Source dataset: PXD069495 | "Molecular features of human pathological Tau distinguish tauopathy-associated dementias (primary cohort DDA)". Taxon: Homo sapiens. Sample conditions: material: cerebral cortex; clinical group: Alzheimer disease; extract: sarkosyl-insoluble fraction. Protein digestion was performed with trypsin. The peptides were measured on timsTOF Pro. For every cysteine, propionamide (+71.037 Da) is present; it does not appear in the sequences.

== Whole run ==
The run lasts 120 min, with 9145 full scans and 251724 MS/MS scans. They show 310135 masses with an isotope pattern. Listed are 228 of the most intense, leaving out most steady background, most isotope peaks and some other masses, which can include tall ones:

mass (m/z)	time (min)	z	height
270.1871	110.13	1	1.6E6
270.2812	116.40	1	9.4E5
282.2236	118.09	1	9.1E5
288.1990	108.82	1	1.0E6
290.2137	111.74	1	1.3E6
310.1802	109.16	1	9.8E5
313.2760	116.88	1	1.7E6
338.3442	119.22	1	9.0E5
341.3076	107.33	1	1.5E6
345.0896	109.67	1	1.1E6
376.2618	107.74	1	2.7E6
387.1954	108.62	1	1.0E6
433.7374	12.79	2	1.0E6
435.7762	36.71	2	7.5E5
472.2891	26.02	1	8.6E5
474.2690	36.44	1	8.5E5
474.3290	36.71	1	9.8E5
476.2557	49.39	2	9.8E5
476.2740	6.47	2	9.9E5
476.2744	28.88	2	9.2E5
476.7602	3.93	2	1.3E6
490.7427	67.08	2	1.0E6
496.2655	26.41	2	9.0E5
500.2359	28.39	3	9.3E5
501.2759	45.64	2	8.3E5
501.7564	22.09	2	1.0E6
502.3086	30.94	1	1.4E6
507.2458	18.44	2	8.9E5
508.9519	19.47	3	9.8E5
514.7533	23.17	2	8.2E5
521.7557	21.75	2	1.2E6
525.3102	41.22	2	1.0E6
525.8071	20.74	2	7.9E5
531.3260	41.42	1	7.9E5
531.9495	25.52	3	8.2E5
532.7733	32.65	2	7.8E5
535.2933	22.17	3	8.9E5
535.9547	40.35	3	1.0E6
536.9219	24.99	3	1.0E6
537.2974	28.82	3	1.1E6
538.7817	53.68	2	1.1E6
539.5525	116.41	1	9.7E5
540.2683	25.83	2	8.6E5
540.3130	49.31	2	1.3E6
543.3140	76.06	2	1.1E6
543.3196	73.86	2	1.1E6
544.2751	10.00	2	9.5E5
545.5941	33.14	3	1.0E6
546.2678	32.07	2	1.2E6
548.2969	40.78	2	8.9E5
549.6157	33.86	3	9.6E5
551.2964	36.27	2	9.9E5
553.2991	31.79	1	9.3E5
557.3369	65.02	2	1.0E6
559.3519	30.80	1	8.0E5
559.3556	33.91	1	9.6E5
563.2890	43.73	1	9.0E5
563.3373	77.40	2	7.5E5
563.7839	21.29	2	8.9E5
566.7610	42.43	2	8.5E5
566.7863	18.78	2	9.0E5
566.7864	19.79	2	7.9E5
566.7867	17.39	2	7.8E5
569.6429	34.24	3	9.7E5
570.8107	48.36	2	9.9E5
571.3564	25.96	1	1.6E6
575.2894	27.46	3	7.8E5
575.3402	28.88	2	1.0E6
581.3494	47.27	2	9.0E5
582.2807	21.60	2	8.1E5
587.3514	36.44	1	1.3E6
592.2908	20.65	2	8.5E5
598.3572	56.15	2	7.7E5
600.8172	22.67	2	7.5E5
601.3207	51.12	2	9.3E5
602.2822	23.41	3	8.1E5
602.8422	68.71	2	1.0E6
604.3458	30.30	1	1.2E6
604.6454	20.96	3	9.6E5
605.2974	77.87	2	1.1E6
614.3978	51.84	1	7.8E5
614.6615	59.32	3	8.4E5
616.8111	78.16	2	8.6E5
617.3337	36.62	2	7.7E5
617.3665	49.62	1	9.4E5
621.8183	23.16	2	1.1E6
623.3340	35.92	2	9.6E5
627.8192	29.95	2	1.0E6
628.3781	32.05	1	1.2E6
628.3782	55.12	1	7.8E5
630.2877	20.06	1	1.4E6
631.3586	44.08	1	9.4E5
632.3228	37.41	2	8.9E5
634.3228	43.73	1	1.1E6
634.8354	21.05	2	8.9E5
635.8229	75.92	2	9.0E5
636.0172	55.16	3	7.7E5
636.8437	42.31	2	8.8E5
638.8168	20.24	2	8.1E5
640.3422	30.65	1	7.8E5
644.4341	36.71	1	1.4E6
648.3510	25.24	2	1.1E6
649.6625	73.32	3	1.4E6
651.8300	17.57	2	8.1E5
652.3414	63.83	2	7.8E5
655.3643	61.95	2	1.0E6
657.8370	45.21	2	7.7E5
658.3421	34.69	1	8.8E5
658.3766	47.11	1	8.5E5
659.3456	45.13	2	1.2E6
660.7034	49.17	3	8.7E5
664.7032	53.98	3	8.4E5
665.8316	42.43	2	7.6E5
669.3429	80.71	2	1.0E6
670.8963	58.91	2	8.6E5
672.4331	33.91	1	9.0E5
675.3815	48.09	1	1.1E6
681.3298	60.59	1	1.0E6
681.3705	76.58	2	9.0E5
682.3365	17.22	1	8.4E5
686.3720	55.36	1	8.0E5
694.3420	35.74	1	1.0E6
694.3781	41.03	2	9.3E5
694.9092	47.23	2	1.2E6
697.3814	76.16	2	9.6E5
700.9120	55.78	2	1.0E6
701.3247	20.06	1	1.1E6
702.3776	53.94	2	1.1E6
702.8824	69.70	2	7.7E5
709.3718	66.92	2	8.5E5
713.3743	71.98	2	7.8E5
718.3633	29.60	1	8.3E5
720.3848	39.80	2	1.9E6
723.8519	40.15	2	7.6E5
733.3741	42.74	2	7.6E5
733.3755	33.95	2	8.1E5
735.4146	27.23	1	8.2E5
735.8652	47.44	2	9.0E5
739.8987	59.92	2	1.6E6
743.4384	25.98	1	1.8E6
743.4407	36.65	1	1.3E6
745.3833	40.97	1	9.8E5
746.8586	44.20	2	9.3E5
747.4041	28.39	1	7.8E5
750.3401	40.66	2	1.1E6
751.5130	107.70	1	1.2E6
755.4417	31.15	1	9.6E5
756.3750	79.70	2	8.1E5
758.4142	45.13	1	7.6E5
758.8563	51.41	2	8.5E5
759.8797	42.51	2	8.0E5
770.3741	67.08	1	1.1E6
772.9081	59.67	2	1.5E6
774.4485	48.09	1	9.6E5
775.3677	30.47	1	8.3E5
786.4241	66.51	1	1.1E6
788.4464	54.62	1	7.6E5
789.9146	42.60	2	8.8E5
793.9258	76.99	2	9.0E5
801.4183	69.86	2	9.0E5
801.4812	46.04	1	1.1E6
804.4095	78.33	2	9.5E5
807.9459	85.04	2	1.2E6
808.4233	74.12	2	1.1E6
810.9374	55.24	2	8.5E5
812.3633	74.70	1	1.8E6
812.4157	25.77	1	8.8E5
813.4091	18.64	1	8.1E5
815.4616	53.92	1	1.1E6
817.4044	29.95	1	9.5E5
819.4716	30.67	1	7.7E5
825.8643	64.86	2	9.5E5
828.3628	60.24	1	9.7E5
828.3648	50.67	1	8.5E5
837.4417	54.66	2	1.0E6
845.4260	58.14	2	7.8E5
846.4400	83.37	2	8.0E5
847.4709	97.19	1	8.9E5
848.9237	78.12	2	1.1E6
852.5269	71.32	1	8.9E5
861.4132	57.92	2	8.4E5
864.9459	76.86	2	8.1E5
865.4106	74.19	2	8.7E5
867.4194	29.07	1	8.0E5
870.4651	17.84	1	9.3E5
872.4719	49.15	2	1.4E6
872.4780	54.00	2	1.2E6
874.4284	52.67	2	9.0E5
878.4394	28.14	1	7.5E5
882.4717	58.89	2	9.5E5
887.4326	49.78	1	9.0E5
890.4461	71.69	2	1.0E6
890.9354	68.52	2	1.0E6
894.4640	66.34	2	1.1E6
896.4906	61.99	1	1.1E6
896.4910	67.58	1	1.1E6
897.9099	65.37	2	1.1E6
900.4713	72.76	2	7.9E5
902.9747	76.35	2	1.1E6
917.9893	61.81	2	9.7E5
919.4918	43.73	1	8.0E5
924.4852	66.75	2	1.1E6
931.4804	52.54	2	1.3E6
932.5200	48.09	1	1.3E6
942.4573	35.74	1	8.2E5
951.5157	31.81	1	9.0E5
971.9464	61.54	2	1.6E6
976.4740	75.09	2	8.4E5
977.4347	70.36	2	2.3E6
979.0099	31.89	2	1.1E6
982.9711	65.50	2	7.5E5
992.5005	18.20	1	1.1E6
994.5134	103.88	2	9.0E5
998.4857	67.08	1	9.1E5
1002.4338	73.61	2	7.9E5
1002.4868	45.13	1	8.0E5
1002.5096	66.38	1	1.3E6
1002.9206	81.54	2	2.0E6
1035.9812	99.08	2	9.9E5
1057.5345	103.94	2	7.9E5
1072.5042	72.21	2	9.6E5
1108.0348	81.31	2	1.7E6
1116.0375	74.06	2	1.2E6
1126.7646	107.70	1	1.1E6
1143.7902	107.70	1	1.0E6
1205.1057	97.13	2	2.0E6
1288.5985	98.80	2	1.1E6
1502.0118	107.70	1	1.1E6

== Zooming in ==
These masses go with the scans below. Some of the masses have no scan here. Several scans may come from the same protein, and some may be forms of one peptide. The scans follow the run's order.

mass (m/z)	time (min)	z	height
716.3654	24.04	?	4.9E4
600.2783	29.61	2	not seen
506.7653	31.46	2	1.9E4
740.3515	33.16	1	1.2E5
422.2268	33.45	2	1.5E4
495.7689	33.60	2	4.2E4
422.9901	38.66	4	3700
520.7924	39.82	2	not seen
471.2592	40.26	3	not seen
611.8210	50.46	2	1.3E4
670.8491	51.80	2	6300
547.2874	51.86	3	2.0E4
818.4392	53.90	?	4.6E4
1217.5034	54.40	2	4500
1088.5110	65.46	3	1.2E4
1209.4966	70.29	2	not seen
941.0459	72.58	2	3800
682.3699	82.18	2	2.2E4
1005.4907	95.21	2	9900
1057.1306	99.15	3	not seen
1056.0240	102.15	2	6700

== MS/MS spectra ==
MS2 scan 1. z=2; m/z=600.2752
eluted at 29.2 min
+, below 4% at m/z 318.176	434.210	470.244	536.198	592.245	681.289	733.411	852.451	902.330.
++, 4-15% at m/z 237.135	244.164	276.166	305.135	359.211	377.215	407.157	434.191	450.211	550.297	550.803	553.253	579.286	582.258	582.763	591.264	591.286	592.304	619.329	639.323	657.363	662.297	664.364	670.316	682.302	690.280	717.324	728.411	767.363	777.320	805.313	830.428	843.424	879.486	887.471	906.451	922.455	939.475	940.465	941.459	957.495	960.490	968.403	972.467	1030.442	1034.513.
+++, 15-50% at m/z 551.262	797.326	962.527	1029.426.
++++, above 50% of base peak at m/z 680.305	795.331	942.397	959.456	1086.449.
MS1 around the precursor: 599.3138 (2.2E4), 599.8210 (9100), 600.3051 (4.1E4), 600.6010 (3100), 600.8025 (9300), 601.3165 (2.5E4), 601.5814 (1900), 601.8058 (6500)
Shortlist:
- IGSFDETCTR [99%]
Ions assigned: 276.166: y(2); 407.157: int(GSFD); 450.211: y(3); 551.262: y(4); 591.264: precursor-H2O++; 662.297: y(5)-H2O; 680.305: y(5); 777.320: y(6)-H2O; 795.331: y(6); 942.397: y(7); 1029.426: y(8); 1086.449: y(9)

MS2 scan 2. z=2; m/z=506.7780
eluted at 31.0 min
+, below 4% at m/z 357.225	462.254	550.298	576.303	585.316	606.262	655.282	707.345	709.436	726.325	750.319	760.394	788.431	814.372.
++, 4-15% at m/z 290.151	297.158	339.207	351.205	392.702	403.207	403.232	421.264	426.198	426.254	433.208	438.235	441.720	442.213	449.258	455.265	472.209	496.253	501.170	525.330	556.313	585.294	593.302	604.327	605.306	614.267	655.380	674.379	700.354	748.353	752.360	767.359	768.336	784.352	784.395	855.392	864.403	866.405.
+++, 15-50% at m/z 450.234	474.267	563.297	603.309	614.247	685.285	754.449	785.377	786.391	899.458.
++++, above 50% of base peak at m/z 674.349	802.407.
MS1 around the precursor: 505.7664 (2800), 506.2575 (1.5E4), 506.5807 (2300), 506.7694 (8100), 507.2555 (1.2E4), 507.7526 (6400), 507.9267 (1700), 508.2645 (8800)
Shortlist:
- LPQAEALDR [99%]
Ions assigned: 290.151: y(2); 297.158: int(PQA); 339.207: b(3); 392.702: y(7)-H2O++; 403.232: y(3); 426.198: int(PQAE); 441.720: y(8)-NH3++; 450.234: y(8)++; 474.267: y(4); 585.294: y(5)-H2O; 593.302: b(6)-NH3; 603.309: y(5); 674.349: y(6); 784.395: y(7)-H2O; 785.377: y(7)-NH3; 802.407: y(7); 899.458: y(8)

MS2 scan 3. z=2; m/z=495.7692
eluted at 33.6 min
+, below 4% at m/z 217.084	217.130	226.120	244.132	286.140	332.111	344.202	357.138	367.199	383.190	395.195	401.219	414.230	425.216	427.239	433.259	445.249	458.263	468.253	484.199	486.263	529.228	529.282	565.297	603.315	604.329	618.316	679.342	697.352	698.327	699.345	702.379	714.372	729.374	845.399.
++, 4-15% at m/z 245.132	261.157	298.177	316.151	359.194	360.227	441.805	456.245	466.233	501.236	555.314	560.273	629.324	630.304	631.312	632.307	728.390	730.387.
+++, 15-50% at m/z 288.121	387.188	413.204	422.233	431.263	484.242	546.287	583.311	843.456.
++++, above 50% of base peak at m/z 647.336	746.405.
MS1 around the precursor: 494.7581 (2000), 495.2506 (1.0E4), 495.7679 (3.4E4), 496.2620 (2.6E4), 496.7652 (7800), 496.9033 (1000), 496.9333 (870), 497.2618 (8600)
Shortlist:
- FPVTDAVNK [99%]
Ions assigned: 217.084: int(TD); 217.130: a(2); 244.132: y(2)-NH3; 245.132: b(2); 261.157: y(2); 286.140: int(DAV); 288.121: int(TDA); 298.177: int(PVT); 316.151: int(VTD); 344.202: b(3); 360.227: y(3); 387.188: int(VTDA); 413.204: int(PVTD); 414.230: y(4)-NH3; 422.233: y(8)++; 427.239: b(4)-H2O; 431.263: y(4); 445.249: b(4); 484.242: int(PVTDA); 546.287: y(5); 560.273: b(5); 583.311: int(PVTDAV); 603.315: a(6); 629.324: y(6)-H2O; 630.304: y(6)-NH3; 631.312: b(6); 647.336: y(6); 728.390: y(7)-H2O; 729.374: y(7)-NH3; 730.387: b(7); 746.405: y(7); 843.456: y(8)

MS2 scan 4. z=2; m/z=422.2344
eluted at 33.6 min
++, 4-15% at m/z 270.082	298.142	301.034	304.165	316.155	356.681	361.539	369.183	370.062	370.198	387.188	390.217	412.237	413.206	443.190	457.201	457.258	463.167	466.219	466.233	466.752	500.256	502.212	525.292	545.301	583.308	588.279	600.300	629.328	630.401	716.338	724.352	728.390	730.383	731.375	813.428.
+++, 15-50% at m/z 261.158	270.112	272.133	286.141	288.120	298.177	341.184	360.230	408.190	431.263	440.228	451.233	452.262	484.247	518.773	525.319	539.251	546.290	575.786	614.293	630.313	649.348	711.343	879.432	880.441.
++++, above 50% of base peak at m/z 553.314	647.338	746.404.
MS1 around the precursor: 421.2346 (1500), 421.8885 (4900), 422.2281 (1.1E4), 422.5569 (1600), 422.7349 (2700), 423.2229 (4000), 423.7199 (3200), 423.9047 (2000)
Compared with scan 3, this peptide measures about 147.07 Da lighter. Recurring here: that scan's y(2), y(3), y(4), y(5), y(6) and y(7). Shifted by that mass: that scan's b(4) to 298.177 (b(3) here), b(5) to 413.206 (b(4) here), b(6) to 484.247 (b(5) here), b(7) to 583.308 (b(6) here).
Shortlist:
- PVTDAVNK [99%]
Ions assigned: 261.158: y(2); 270.112: int(TDA-H2O); 286.141: int(DAV); 288.120: int(TDA); 298.142: int(VTD-H2O); 298.177: b(3); 316.155: int(VTD); 360.230: y(3); 387.188: int(VTDA); 413.206: b(4); 431.263: y(4); 466.233: b(5)-H2O; 484.247: b(5); 546.290: y(5); 583.308: b(6); 629.328: y(6)-H2O; 630.313: y(6)-NH3; 647.338: y(6); 728.390: y(7)-H2O; 746.404: y(7)

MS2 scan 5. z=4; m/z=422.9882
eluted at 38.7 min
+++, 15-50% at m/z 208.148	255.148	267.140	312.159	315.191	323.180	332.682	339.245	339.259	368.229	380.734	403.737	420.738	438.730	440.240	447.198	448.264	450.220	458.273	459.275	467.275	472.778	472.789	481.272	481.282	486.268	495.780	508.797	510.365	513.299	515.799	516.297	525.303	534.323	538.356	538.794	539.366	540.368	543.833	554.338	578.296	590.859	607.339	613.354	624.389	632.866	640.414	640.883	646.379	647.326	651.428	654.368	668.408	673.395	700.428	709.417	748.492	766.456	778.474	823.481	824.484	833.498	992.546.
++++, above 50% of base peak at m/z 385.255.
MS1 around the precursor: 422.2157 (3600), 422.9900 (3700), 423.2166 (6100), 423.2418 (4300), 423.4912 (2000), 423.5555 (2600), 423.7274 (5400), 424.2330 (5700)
Shortlist:
- SPSHTISRPIPMPIR [99%]
Ions assigned: 312.159: b(6)++; 368.229: y(3)-NH3; 385.255: y(3); 403.737: y(7)-NH3++; 458.273: int(TISR); 516.297: y(4); 525.303: y(9)-NH3++; 538.794: b(10)++; 613.354: y(5); 640.883: y(11)++; 709.417: y(12)++; 823.481: y(7)

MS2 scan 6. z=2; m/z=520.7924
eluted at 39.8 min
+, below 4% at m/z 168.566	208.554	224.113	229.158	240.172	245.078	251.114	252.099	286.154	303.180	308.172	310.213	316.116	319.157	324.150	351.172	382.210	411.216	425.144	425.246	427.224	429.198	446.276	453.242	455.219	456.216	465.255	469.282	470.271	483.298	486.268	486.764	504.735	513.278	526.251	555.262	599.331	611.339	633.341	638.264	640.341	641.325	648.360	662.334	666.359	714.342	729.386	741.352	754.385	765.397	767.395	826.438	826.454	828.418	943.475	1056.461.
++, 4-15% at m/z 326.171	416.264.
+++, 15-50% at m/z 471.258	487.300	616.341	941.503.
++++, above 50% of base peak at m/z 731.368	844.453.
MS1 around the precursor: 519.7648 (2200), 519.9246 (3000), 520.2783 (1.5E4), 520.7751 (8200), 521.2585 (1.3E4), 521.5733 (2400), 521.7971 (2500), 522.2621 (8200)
Shortlist:
- VPLDEALQR [99%]
Ions assigned: 245.078: int(DE); 286.154: y(2)-NH3; 303.180: y(2); 310.213: b(3); 316.116: int(DEA); 326.171: int(PLD); 416.264: y(3); 425.246: b(4); 429.198: int(LDEA); 470.271: y(4)-NH3; 471.258: y(8)++; 487.300: y(4); 526.251: int(PLDEA); 616.341: y(5); 714.342: y(6)-NH3; 731.368: y(6); 826.438: y(7)-H2O; 844.453: y(7); 941.503: y(8)

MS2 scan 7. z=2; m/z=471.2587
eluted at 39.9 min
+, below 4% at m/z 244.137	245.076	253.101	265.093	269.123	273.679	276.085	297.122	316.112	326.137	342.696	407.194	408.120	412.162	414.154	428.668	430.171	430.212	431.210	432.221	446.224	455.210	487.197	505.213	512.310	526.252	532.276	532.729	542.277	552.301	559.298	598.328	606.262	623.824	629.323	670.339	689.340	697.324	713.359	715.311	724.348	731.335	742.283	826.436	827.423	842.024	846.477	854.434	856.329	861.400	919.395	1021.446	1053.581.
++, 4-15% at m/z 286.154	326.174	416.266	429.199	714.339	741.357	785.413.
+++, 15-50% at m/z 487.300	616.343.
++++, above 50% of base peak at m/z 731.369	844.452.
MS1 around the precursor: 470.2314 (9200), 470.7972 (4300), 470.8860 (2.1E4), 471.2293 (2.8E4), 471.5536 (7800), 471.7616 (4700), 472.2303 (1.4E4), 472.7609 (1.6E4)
Relative to scan 6, this peptide measures about 99.07 Da lighter. Recurring here: scan 6's y(3), y(4), y(5), y(6) and y(7). Shifted by that mass: that scan's b(4) to 326.174 (b(3) here).
Shortlist:
- PLDEALQR [99%]
Ions assigned: 245.076: int(DE); 286.154: y(2)-NH3; 316.112: int(DEA); 326.174: b(3); 416.266: y(3); 429.199: int(LDEA); 455.210: b(4); 487.300: y(4); 526.252: b(5); 598.328: y(5)-H2O; 616.343: y(5); 713.359: y(6)-H2O; 714.339: y(6)-NH3; 731.369: y(6); 826.436: y(7)-H2O; 827.423: y(7)-NH3; 844.452: y(7)

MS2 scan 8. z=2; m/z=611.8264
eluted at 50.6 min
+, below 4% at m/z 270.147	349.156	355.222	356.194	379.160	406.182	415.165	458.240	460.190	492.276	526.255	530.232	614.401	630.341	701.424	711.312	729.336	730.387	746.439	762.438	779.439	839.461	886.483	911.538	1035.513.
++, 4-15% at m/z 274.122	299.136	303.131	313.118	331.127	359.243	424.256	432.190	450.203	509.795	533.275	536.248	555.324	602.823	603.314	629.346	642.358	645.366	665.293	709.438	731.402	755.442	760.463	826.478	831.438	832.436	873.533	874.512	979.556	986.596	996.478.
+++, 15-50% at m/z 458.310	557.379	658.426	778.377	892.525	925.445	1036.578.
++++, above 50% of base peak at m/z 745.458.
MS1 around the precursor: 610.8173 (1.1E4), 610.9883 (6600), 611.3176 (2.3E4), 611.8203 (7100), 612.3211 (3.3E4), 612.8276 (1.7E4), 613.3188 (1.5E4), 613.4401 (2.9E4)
Shortlist:
- GEGSFSTVVLAR [99%]
Ions assigned: 303.131: a(4); 313.118: b(4)-H2O; 331.127: b(4); 359.243: y(3); 379.160: int(GSFS); 458.310: y(4); 460.190: b(5)-H2O; 509.795: y(10)-H2O++; 557.379: y(5); 602.823: precursor-H2O++; 603.314: precursor-NH3++; 658.426: y(6); 745.458: y(7); 874.512: y(8)-H2O; 892.525: y(8); 979.556: y(9); 1036.578: y(10)

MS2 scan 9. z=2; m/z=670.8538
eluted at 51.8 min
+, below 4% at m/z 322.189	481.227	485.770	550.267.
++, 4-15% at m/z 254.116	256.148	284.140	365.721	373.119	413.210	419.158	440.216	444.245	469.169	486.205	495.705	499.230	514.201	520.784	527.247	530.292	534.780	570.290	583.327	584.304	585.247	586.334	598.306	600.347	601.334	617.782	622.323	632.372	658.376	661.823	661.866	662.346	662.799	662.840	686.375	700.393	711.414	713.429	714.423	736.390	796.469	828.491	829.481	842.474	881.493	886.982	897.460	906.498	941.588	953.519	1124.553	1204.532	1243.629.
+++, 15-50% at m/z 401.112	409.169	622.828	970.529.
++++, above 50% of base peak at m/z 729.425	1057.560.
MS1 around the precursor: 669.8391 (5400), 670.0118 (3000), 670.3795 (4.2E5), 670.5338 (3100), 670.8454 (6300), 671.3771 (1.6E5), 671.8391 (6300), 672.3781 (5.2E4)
Shortlist:
- PWSQELRPEAK [99%]
Ions assigned: 256.148: a(2); 284.140: b(2); 444.245: y(4); 485.770: y(8)++; 499.230: b(4); 583.327: y(5)-NH3; 600.347: y(5); 622.323: y(10)++; 622.828: y(10)++ iso1; 662.346: precursor-NH3++; 713.429: y(6); 842.474: y(7); 897.460: b(7); 970.529: y(8); 1057.560: y(9); 1243.629: y(10)

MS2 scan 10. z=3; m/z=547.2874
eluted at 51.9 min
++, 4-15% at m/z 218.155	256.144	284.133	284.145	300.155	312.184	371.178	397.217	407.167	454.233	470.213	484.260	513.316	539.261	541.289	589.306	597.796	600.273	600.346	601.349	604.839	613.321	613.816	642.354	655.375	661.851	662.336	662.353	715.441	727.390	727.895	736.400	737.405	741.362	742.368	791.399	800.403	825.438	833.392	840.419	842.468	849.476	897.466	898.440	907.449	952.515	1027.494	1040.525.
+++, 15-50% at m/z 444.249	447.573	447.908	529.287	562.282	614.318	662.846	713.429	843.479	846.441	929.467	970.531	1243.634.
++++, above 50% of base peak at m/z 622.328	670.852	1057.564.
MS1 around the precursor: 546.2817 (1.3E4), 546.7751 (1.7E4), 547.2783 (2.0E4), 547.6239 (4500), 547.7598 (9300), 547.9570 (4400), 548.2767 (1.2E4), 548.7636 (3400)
Relative to scan 9, this peptide measures about 299.15 Da heavier. The peaks in common include scan 9's y(4), y(5), y(6), y(7), y(8), y(9), y(10) and y(10)++.
Shortlist:
- GEIPWSQELRPEAK [99%]
Ions assigned: 300.155: b(3); 444.249: y(4); 447.573: y(11)+++; 447.908: y(11)+++ iso1; 529.287: y(9)++; 541.289: precursor-H2O+++; 600.346: y(5); 613.321: y(10)-H2O++; 613.816: y(10)-NH3++; 622.328: y(10)++; 661.851: y(11)-H2O++; 662.336: y(11)-NH3++; 662.353: y(11)-H2O++ iso1; 670.852: y(11)++; 713.429: y(6); 727.390: y(12)++; 727.895: y(12)++ iso1; 825.438: y(7)-NH3; 842.468: y(7); 952.515: y(8)-H2O; 970.531: y(8); 1040.525: b(9); 1057.564: y(9); 1243.634: y(10)

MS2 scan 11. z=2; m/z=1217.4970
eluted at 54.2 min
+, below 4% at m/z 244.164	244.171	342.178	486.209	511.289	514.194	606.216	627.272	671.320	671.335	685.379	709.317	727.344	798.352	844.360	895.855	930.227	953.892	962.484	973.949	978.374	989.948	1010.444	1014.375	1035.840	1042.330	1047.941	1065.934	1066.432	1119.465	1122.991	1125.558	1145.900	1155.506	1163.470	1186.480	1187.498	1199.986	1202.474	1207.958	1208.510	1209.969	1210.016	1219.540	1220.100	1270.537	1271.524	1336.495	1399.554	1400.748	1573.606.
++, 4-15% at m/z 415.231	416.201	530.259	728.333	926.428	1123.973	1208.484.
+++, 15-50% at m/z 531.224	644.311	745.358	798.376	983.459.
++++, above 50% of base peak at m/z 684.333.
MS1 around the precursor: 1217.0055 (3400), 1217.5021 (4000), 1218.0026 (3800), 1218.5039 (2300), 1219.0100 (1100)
Shortlist:
- [Carbamyl]-M[Oxidation]LNNLTDCEDGDGGANPGDGNPK [75%]
Ions assigned: 244.164: y(2); 342.178: int(LNN); 415.231: y(4); 530.259: y(5); 684.333: y(7); 728.333: b(6)-H2O; 798.376: y(8); 844.360: b(7)-NH3; 926.428: y(10); 983.459: y(11); 1065.934: y(21)++; 1066.432: y(21)++ iso1; 1155.506: y(13); 1208.484: precursor-H2O++; 1270.537: y(14); 1336.495: b(11); 1399.554: y(15); 1573.606: y(16)

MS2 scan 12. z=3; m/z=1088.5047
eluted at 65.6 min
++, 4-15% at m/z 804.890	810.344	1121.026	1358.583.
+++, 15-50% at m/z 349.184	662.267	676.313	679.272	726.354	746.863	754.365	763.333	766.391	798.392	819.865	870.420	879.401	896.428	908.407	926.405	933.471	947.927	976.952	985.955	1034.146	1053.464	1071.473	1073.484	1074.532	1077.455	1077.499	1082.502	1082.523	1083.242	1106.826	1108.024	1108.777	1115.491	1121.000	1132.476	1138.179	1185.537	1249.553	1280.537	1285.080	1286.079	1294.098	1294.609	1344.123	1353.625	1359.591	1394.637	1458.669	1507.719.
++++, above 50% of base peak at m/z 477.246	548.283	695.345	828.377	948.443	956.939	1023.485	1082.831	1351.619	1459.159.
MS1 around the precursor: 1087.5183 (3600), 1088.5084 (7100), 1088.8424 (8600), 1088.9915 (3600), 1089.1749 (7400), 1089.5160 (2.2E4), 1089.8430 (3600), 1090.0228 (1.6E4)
Shortlist:
- SASACSTPTHTPQDSLTGVGGDVQEAFAQSSR [90%]
Ions assigned: 349.184: y(3); 477.246: y(4); 548.283: y(5); 676.313: y(13)++; 679.272: b(7); 695.345: y(6); 754.365: y(15)++; 766.391: y(7); 804.890: y(16)++; 819.865: b(16)-NH3++; 828.377: b(16)++; 896.428: y(18)-NH3++; 947.927: b(19)-H2O++; 948.443: b(19)-NH3++; 956.939: b(19)++; 976.952: b(20)-NH3++; 1023.485: y(9); 1071.473: b(22)++; 1082.502: precursor-H2O+++; 1082.831: precursor-NH3+++; 1115.491: b(11); 1121.000: b(23)++; 1185.537: y(23)-NH3++; 1249.553: b(25)++; 1285.080: b(26)++; 1294.609: y(12); 1351.619: y(13); 1507.719: y(15)

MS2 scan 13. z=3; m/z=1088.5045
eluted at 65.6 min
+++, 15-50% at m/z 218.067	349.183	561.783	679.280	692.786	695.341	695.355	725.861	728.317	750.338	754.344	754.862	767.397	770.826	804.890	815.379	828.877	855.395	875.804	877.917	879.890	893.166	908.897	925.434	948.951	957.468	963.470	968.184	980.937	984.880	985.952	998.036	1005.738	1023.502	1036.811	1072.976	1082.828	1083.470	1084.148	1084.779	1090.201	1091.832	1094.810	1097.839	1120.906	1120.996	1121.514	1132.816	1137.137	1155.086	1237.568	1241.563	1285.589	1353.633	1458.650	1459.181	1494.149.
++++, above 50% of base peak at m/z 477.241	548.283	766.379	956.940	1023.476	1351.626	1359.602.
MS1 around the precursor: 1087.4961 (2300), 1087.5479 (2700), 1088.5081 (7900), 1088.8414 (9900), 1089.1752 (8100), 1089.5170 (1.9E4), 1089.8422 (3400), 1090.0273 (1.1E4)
Same precursor as scan 12 and at about the same time. The peaks in common include scan 12's y(3), y(4), y(5), y(6), y(7), y(9), y(13) and y(16)++.
Shortlist:
- SASACSTPTHTPQDSLTGVGGDVQEAFAQSSR [90%]
Ions assigned: 349.183: y(3); 477.241: y(4); 548.283: y(5); 561.783: y(10)++; 679.280: b(7); 695.341: y(6); 725.861: y(14)++; 728.317: b(14)++; 766.379: y(7); 804.890: y(16)++; 956.940: b(19)++; 1023.476: y(9); 1082.828: precursor-NH3+++; 1120.996: b(23)++; 1237.568: y(11); 1351.626: y(13)

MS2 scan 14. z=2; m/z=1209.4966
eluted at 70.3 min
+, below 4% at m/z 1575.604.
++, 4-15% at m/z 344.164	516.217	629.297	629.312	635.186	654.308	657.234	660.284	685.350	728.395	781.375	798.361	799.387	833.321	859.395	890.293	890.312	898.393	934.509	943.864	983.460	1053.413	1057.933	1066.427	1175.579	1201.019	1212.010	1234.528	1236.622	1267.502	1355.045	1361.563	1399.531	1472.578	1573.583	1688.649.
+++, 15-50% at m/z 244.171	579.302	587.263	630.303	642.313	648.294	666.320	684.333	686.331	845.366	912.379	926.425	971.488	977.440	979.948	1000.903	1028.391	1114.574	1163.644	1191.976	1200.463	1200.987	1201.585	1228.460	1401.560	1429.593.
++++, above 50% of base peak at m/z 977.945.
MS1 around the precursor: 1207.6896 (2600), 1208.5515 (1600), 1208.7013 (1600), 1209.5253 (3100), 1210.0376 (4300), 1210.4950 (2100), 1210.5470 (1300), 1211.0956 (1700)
Shortlist:
- [Carbamyl]-MLNNLTDCEDGDGGANPGDGNPK [35%]
Ions assigned: 516.217: b(4); 629.312: b(5); 666.320: y(7)-H2O; 684.333: y(7); 798.361: y(8); 845.366: b(7); 926.425: y(10); 983.460: y(11); 1200.987: precursor-NH3++; 1688.649: y(17)

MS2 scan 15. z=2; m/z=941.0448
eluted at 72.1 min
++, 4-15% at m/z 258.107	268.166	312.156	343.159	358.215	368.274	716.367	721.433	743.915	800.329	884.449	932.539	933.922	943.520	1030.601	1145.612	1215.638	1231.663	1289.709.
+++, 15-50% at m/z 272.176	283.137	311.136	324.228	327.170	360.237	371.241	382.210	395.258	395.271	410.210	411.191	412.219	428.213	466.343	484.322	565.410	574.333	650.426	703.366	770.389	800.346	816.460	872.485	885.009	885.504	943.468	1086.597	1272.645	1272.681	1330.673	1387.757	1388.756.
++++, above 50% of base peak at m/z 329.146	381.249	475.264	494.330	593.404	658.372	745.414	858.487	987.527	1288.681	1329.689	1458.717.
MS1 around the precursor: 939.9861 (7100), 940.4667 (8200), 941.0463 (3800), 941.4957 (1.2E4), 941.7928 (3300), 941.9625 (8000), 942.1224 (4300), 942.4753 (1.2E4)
Shortlist: no confident match

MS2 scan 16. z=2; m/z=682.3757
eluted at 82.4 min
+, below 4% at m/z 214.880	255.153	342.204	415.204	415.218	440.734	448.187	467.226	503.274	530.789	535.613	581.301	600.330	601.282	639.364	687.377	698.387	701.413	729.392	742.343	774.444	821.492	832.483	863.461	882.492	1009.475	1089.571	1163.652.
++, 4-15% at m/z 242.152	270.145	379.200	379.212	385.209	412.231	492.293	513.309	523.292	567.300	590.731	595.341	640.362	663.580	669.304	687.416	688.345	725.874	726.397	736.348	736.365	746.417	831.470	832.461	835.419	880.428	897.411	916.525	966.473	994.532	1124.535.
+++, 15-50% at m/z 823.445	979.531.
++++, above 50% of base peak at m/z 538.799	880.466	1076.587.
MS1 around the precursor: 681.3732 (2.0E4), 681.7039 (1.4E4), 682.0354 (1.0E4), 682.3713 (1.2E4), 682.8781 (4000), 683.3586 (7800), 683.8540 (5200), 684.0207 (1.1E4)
Shortlist:
- SSLPVGPSFLGFR [99%]
Ions assigned: 270.145: b(3)-H2O; 379.212: y(3); 385.209: b(4); 412.231: y(7)++; 440.734: y(8)++; 492.293: y(4); 523.292: b(6)-H2O; 538.799: y(10)++; 595.341: y(11)++; 639.364: y(5); 726.397: y(6); 823.445: y(7); 880.466: y(8); 979.531: y(9); 1076.587: y(10)

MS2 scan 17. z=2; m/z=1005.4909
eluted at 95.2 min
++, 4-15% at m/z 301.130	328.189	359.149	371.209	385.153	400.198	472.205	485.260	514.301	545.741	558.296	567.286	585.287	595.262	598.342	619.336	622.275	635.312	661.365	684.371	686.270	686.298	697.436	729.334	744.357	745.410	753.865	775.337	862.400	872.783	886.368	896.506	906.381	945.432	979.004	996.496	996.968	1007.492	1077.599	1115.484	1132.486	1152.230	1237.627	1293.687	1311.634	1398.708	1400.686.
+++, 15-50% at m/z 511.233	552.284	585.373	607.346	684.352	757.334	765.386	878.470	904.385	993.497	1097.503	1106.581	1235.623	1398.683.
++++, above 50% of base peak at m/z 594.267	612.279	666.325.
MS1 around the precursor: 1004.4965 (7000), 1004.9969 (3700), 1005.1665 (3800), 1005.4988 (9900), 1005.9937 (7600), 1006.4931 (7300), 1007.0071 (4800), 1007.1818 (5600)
Shortlist:
- TECDVREVELM[Oxidation]RCLR [90%]
Ions assigned: 757.334: b(6)-H2O; 765.386: y(5); 775.337: b(6); 878.470: y(6); 886.368: b(7)-H2O; 904.385: b(7); 996.968: precursor-NH3++; 1106.581: y(8); 1132.486: b(9); 1235.623: y(9)

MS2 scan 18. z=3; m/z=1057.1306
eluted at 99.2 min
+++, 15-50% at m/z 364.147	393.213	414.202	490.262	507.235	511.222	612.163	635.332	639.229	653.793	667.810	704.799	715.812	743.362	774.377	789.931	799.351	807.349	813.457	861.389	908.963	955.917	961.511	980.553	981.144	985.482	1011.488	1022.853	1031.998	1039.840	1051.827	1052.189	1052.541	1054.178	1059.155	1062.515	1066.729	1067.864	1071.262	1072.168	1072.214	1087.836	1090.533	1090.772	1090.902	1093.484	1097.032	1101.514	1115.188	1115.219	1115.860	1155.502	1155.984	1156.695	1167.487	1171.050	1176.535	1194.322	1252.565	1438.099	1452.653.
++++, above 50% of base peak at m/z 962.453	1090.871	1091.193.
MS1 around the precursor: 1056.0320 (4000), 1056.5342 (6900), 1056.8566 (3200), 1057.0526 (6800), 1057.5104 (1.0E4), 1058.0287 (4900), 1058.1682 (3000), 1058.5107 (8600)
Shortlist:
- HVLFEDTFFDECYFEDVTSTDTYFK [60%]
Ions assigned: 774.377: y(6); 799.351: y(13)-H2O++; 861.389: y(7); 962.453: y(8); 1155.502: y(18)-H2O++; 1155.984: y(18)-NH3++; 1176.535: y(10); 1452.653: y(12)

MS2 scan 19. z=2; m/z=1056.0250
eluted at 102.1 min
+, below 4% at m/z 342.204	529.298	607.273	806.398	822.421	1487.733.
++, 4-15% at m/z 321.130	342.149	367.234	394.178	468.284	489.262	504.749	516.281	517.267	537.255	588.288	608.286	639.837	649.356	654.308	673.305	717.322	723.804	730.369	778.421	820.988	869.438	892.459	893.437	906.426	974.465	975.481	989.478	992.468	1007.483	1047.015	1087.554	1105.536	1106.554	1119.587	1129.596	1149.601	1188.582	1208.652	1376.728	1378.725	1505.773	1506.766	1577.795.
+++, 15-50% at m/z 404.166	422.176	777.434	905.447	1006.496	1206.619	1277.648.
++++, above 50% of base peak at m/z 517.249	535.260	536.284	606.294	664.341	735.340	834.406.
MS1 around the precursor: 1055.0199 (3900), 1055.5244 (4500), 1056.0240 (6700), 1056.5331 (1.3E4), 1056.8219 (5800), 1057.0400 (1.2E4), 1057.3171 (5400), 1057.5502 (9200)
Shortlist:
- [Acetyl]-MFTLAEVASLNDIQPTYR [99%]
Ions assigned: 321.130: b(2); 394.178: a(3); 404.166: b(3)-H2O; 422.176: b(3); 517.249: b(4)-H2O; 535.260: b(4); 536.284: y(4); 588.288: b(5)-H2O; 606.294: b(5); 664.341: y(5); 717.322: b(6)-H2O; 735.340: b(6); 777.434: y(6); 834.406: b(7); 892.459: y(7); 905.447: b(8); 974.465: b(9)-H2O; 989.478: y(8)-NH3; 992.468: b(9); 1006.496: y(8); 1047.015: precursor-H2O++; 1087.554: b(10)-H2O; 1119.587: y(9); 1188.582: y(10)-H2O; 1206.619: y(10); 1277.648: y(11); 1376.728: y(12); 1487.733: y(13)-H2O; 1505.773: y(13)

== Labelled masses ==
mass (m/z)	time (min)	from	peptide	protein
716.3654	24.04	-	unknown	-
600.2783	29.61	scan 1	IGSFDETCTR	PDPK1 (or a close relative)
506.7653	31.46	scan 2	LPQAEALDR	AK3
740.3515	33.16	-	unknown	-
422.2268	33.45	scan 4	PVTDAVNK	PLEC
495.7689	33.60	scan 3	FPVTDAVNK	PLEC
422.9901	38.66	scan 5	SPSHTISRPIPMPIR	DTNA
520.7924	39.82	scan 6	VPLDEALQR	PLEC
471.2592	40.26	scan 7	PLDEALQR	PLEC
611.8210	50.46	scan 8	GEGSFSTVVLAR	PDPK1 (or a close relative)
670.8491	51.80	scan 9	PWSQELRPEAK	PDPK1
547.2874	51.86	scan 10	GEIPWSQELRPEAK	PDPK1
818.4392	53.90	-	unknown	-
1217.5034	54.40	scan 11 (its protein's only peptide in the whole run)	[Carbamyl]-M[Oxidation]LNNLTDCEDGDGGANPGDGNPK (uncertain)	SLC12A5, if the peptide is right (rests on one peptide)
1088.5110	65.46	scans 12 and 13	SASACSTPTHTPQDSLTGVGGDVQEAFAQSSR	DTNA
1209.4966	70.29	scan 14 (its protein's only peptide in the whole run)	[Carbamyl]-MLNNLTDCEDGDGGANPGDGNPK (only a guess)	SLC12A5, if the peptide is right (rests on one peptide)
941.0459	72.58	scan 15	unknown	-
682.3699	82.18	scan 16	SSLPVGPSFLGFR	FAM120C
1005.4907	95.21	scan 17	TECDVREVELM[Oxidation]RCLR	CORO7
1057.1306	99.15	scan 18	HVLFEDTFFDECYFEDVTSTDTYFK (uncertain)	SV2B, if the peptide is right
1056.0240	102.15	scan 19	[Acetyl]-MFTLAEVASLNDIQPTYR	LRRC8D

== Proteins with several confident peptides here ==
- Scans 1, 8, 9 and 10: 4 peptides of 3-phosphoinositide-dependent protein kinase 1 (PDPK1, O15530). These scans cover residues 89-100, 174-183 and 496-509 of its 556 residues. 2 of the peptides could also come from a close relative.
- Scans 3, 4, 6 and 7: 4 peptides of Plectin (PLEC, Q15149). These scans cover residues 4467-4475 and 4543-4551 of its 4684 residues.
- Scans 5, 12 and 13: 2 peptides of Dystrobrevin alpha (DTNA, Q9Y4J8). These scans cover residues 564-610 of its 743 residues.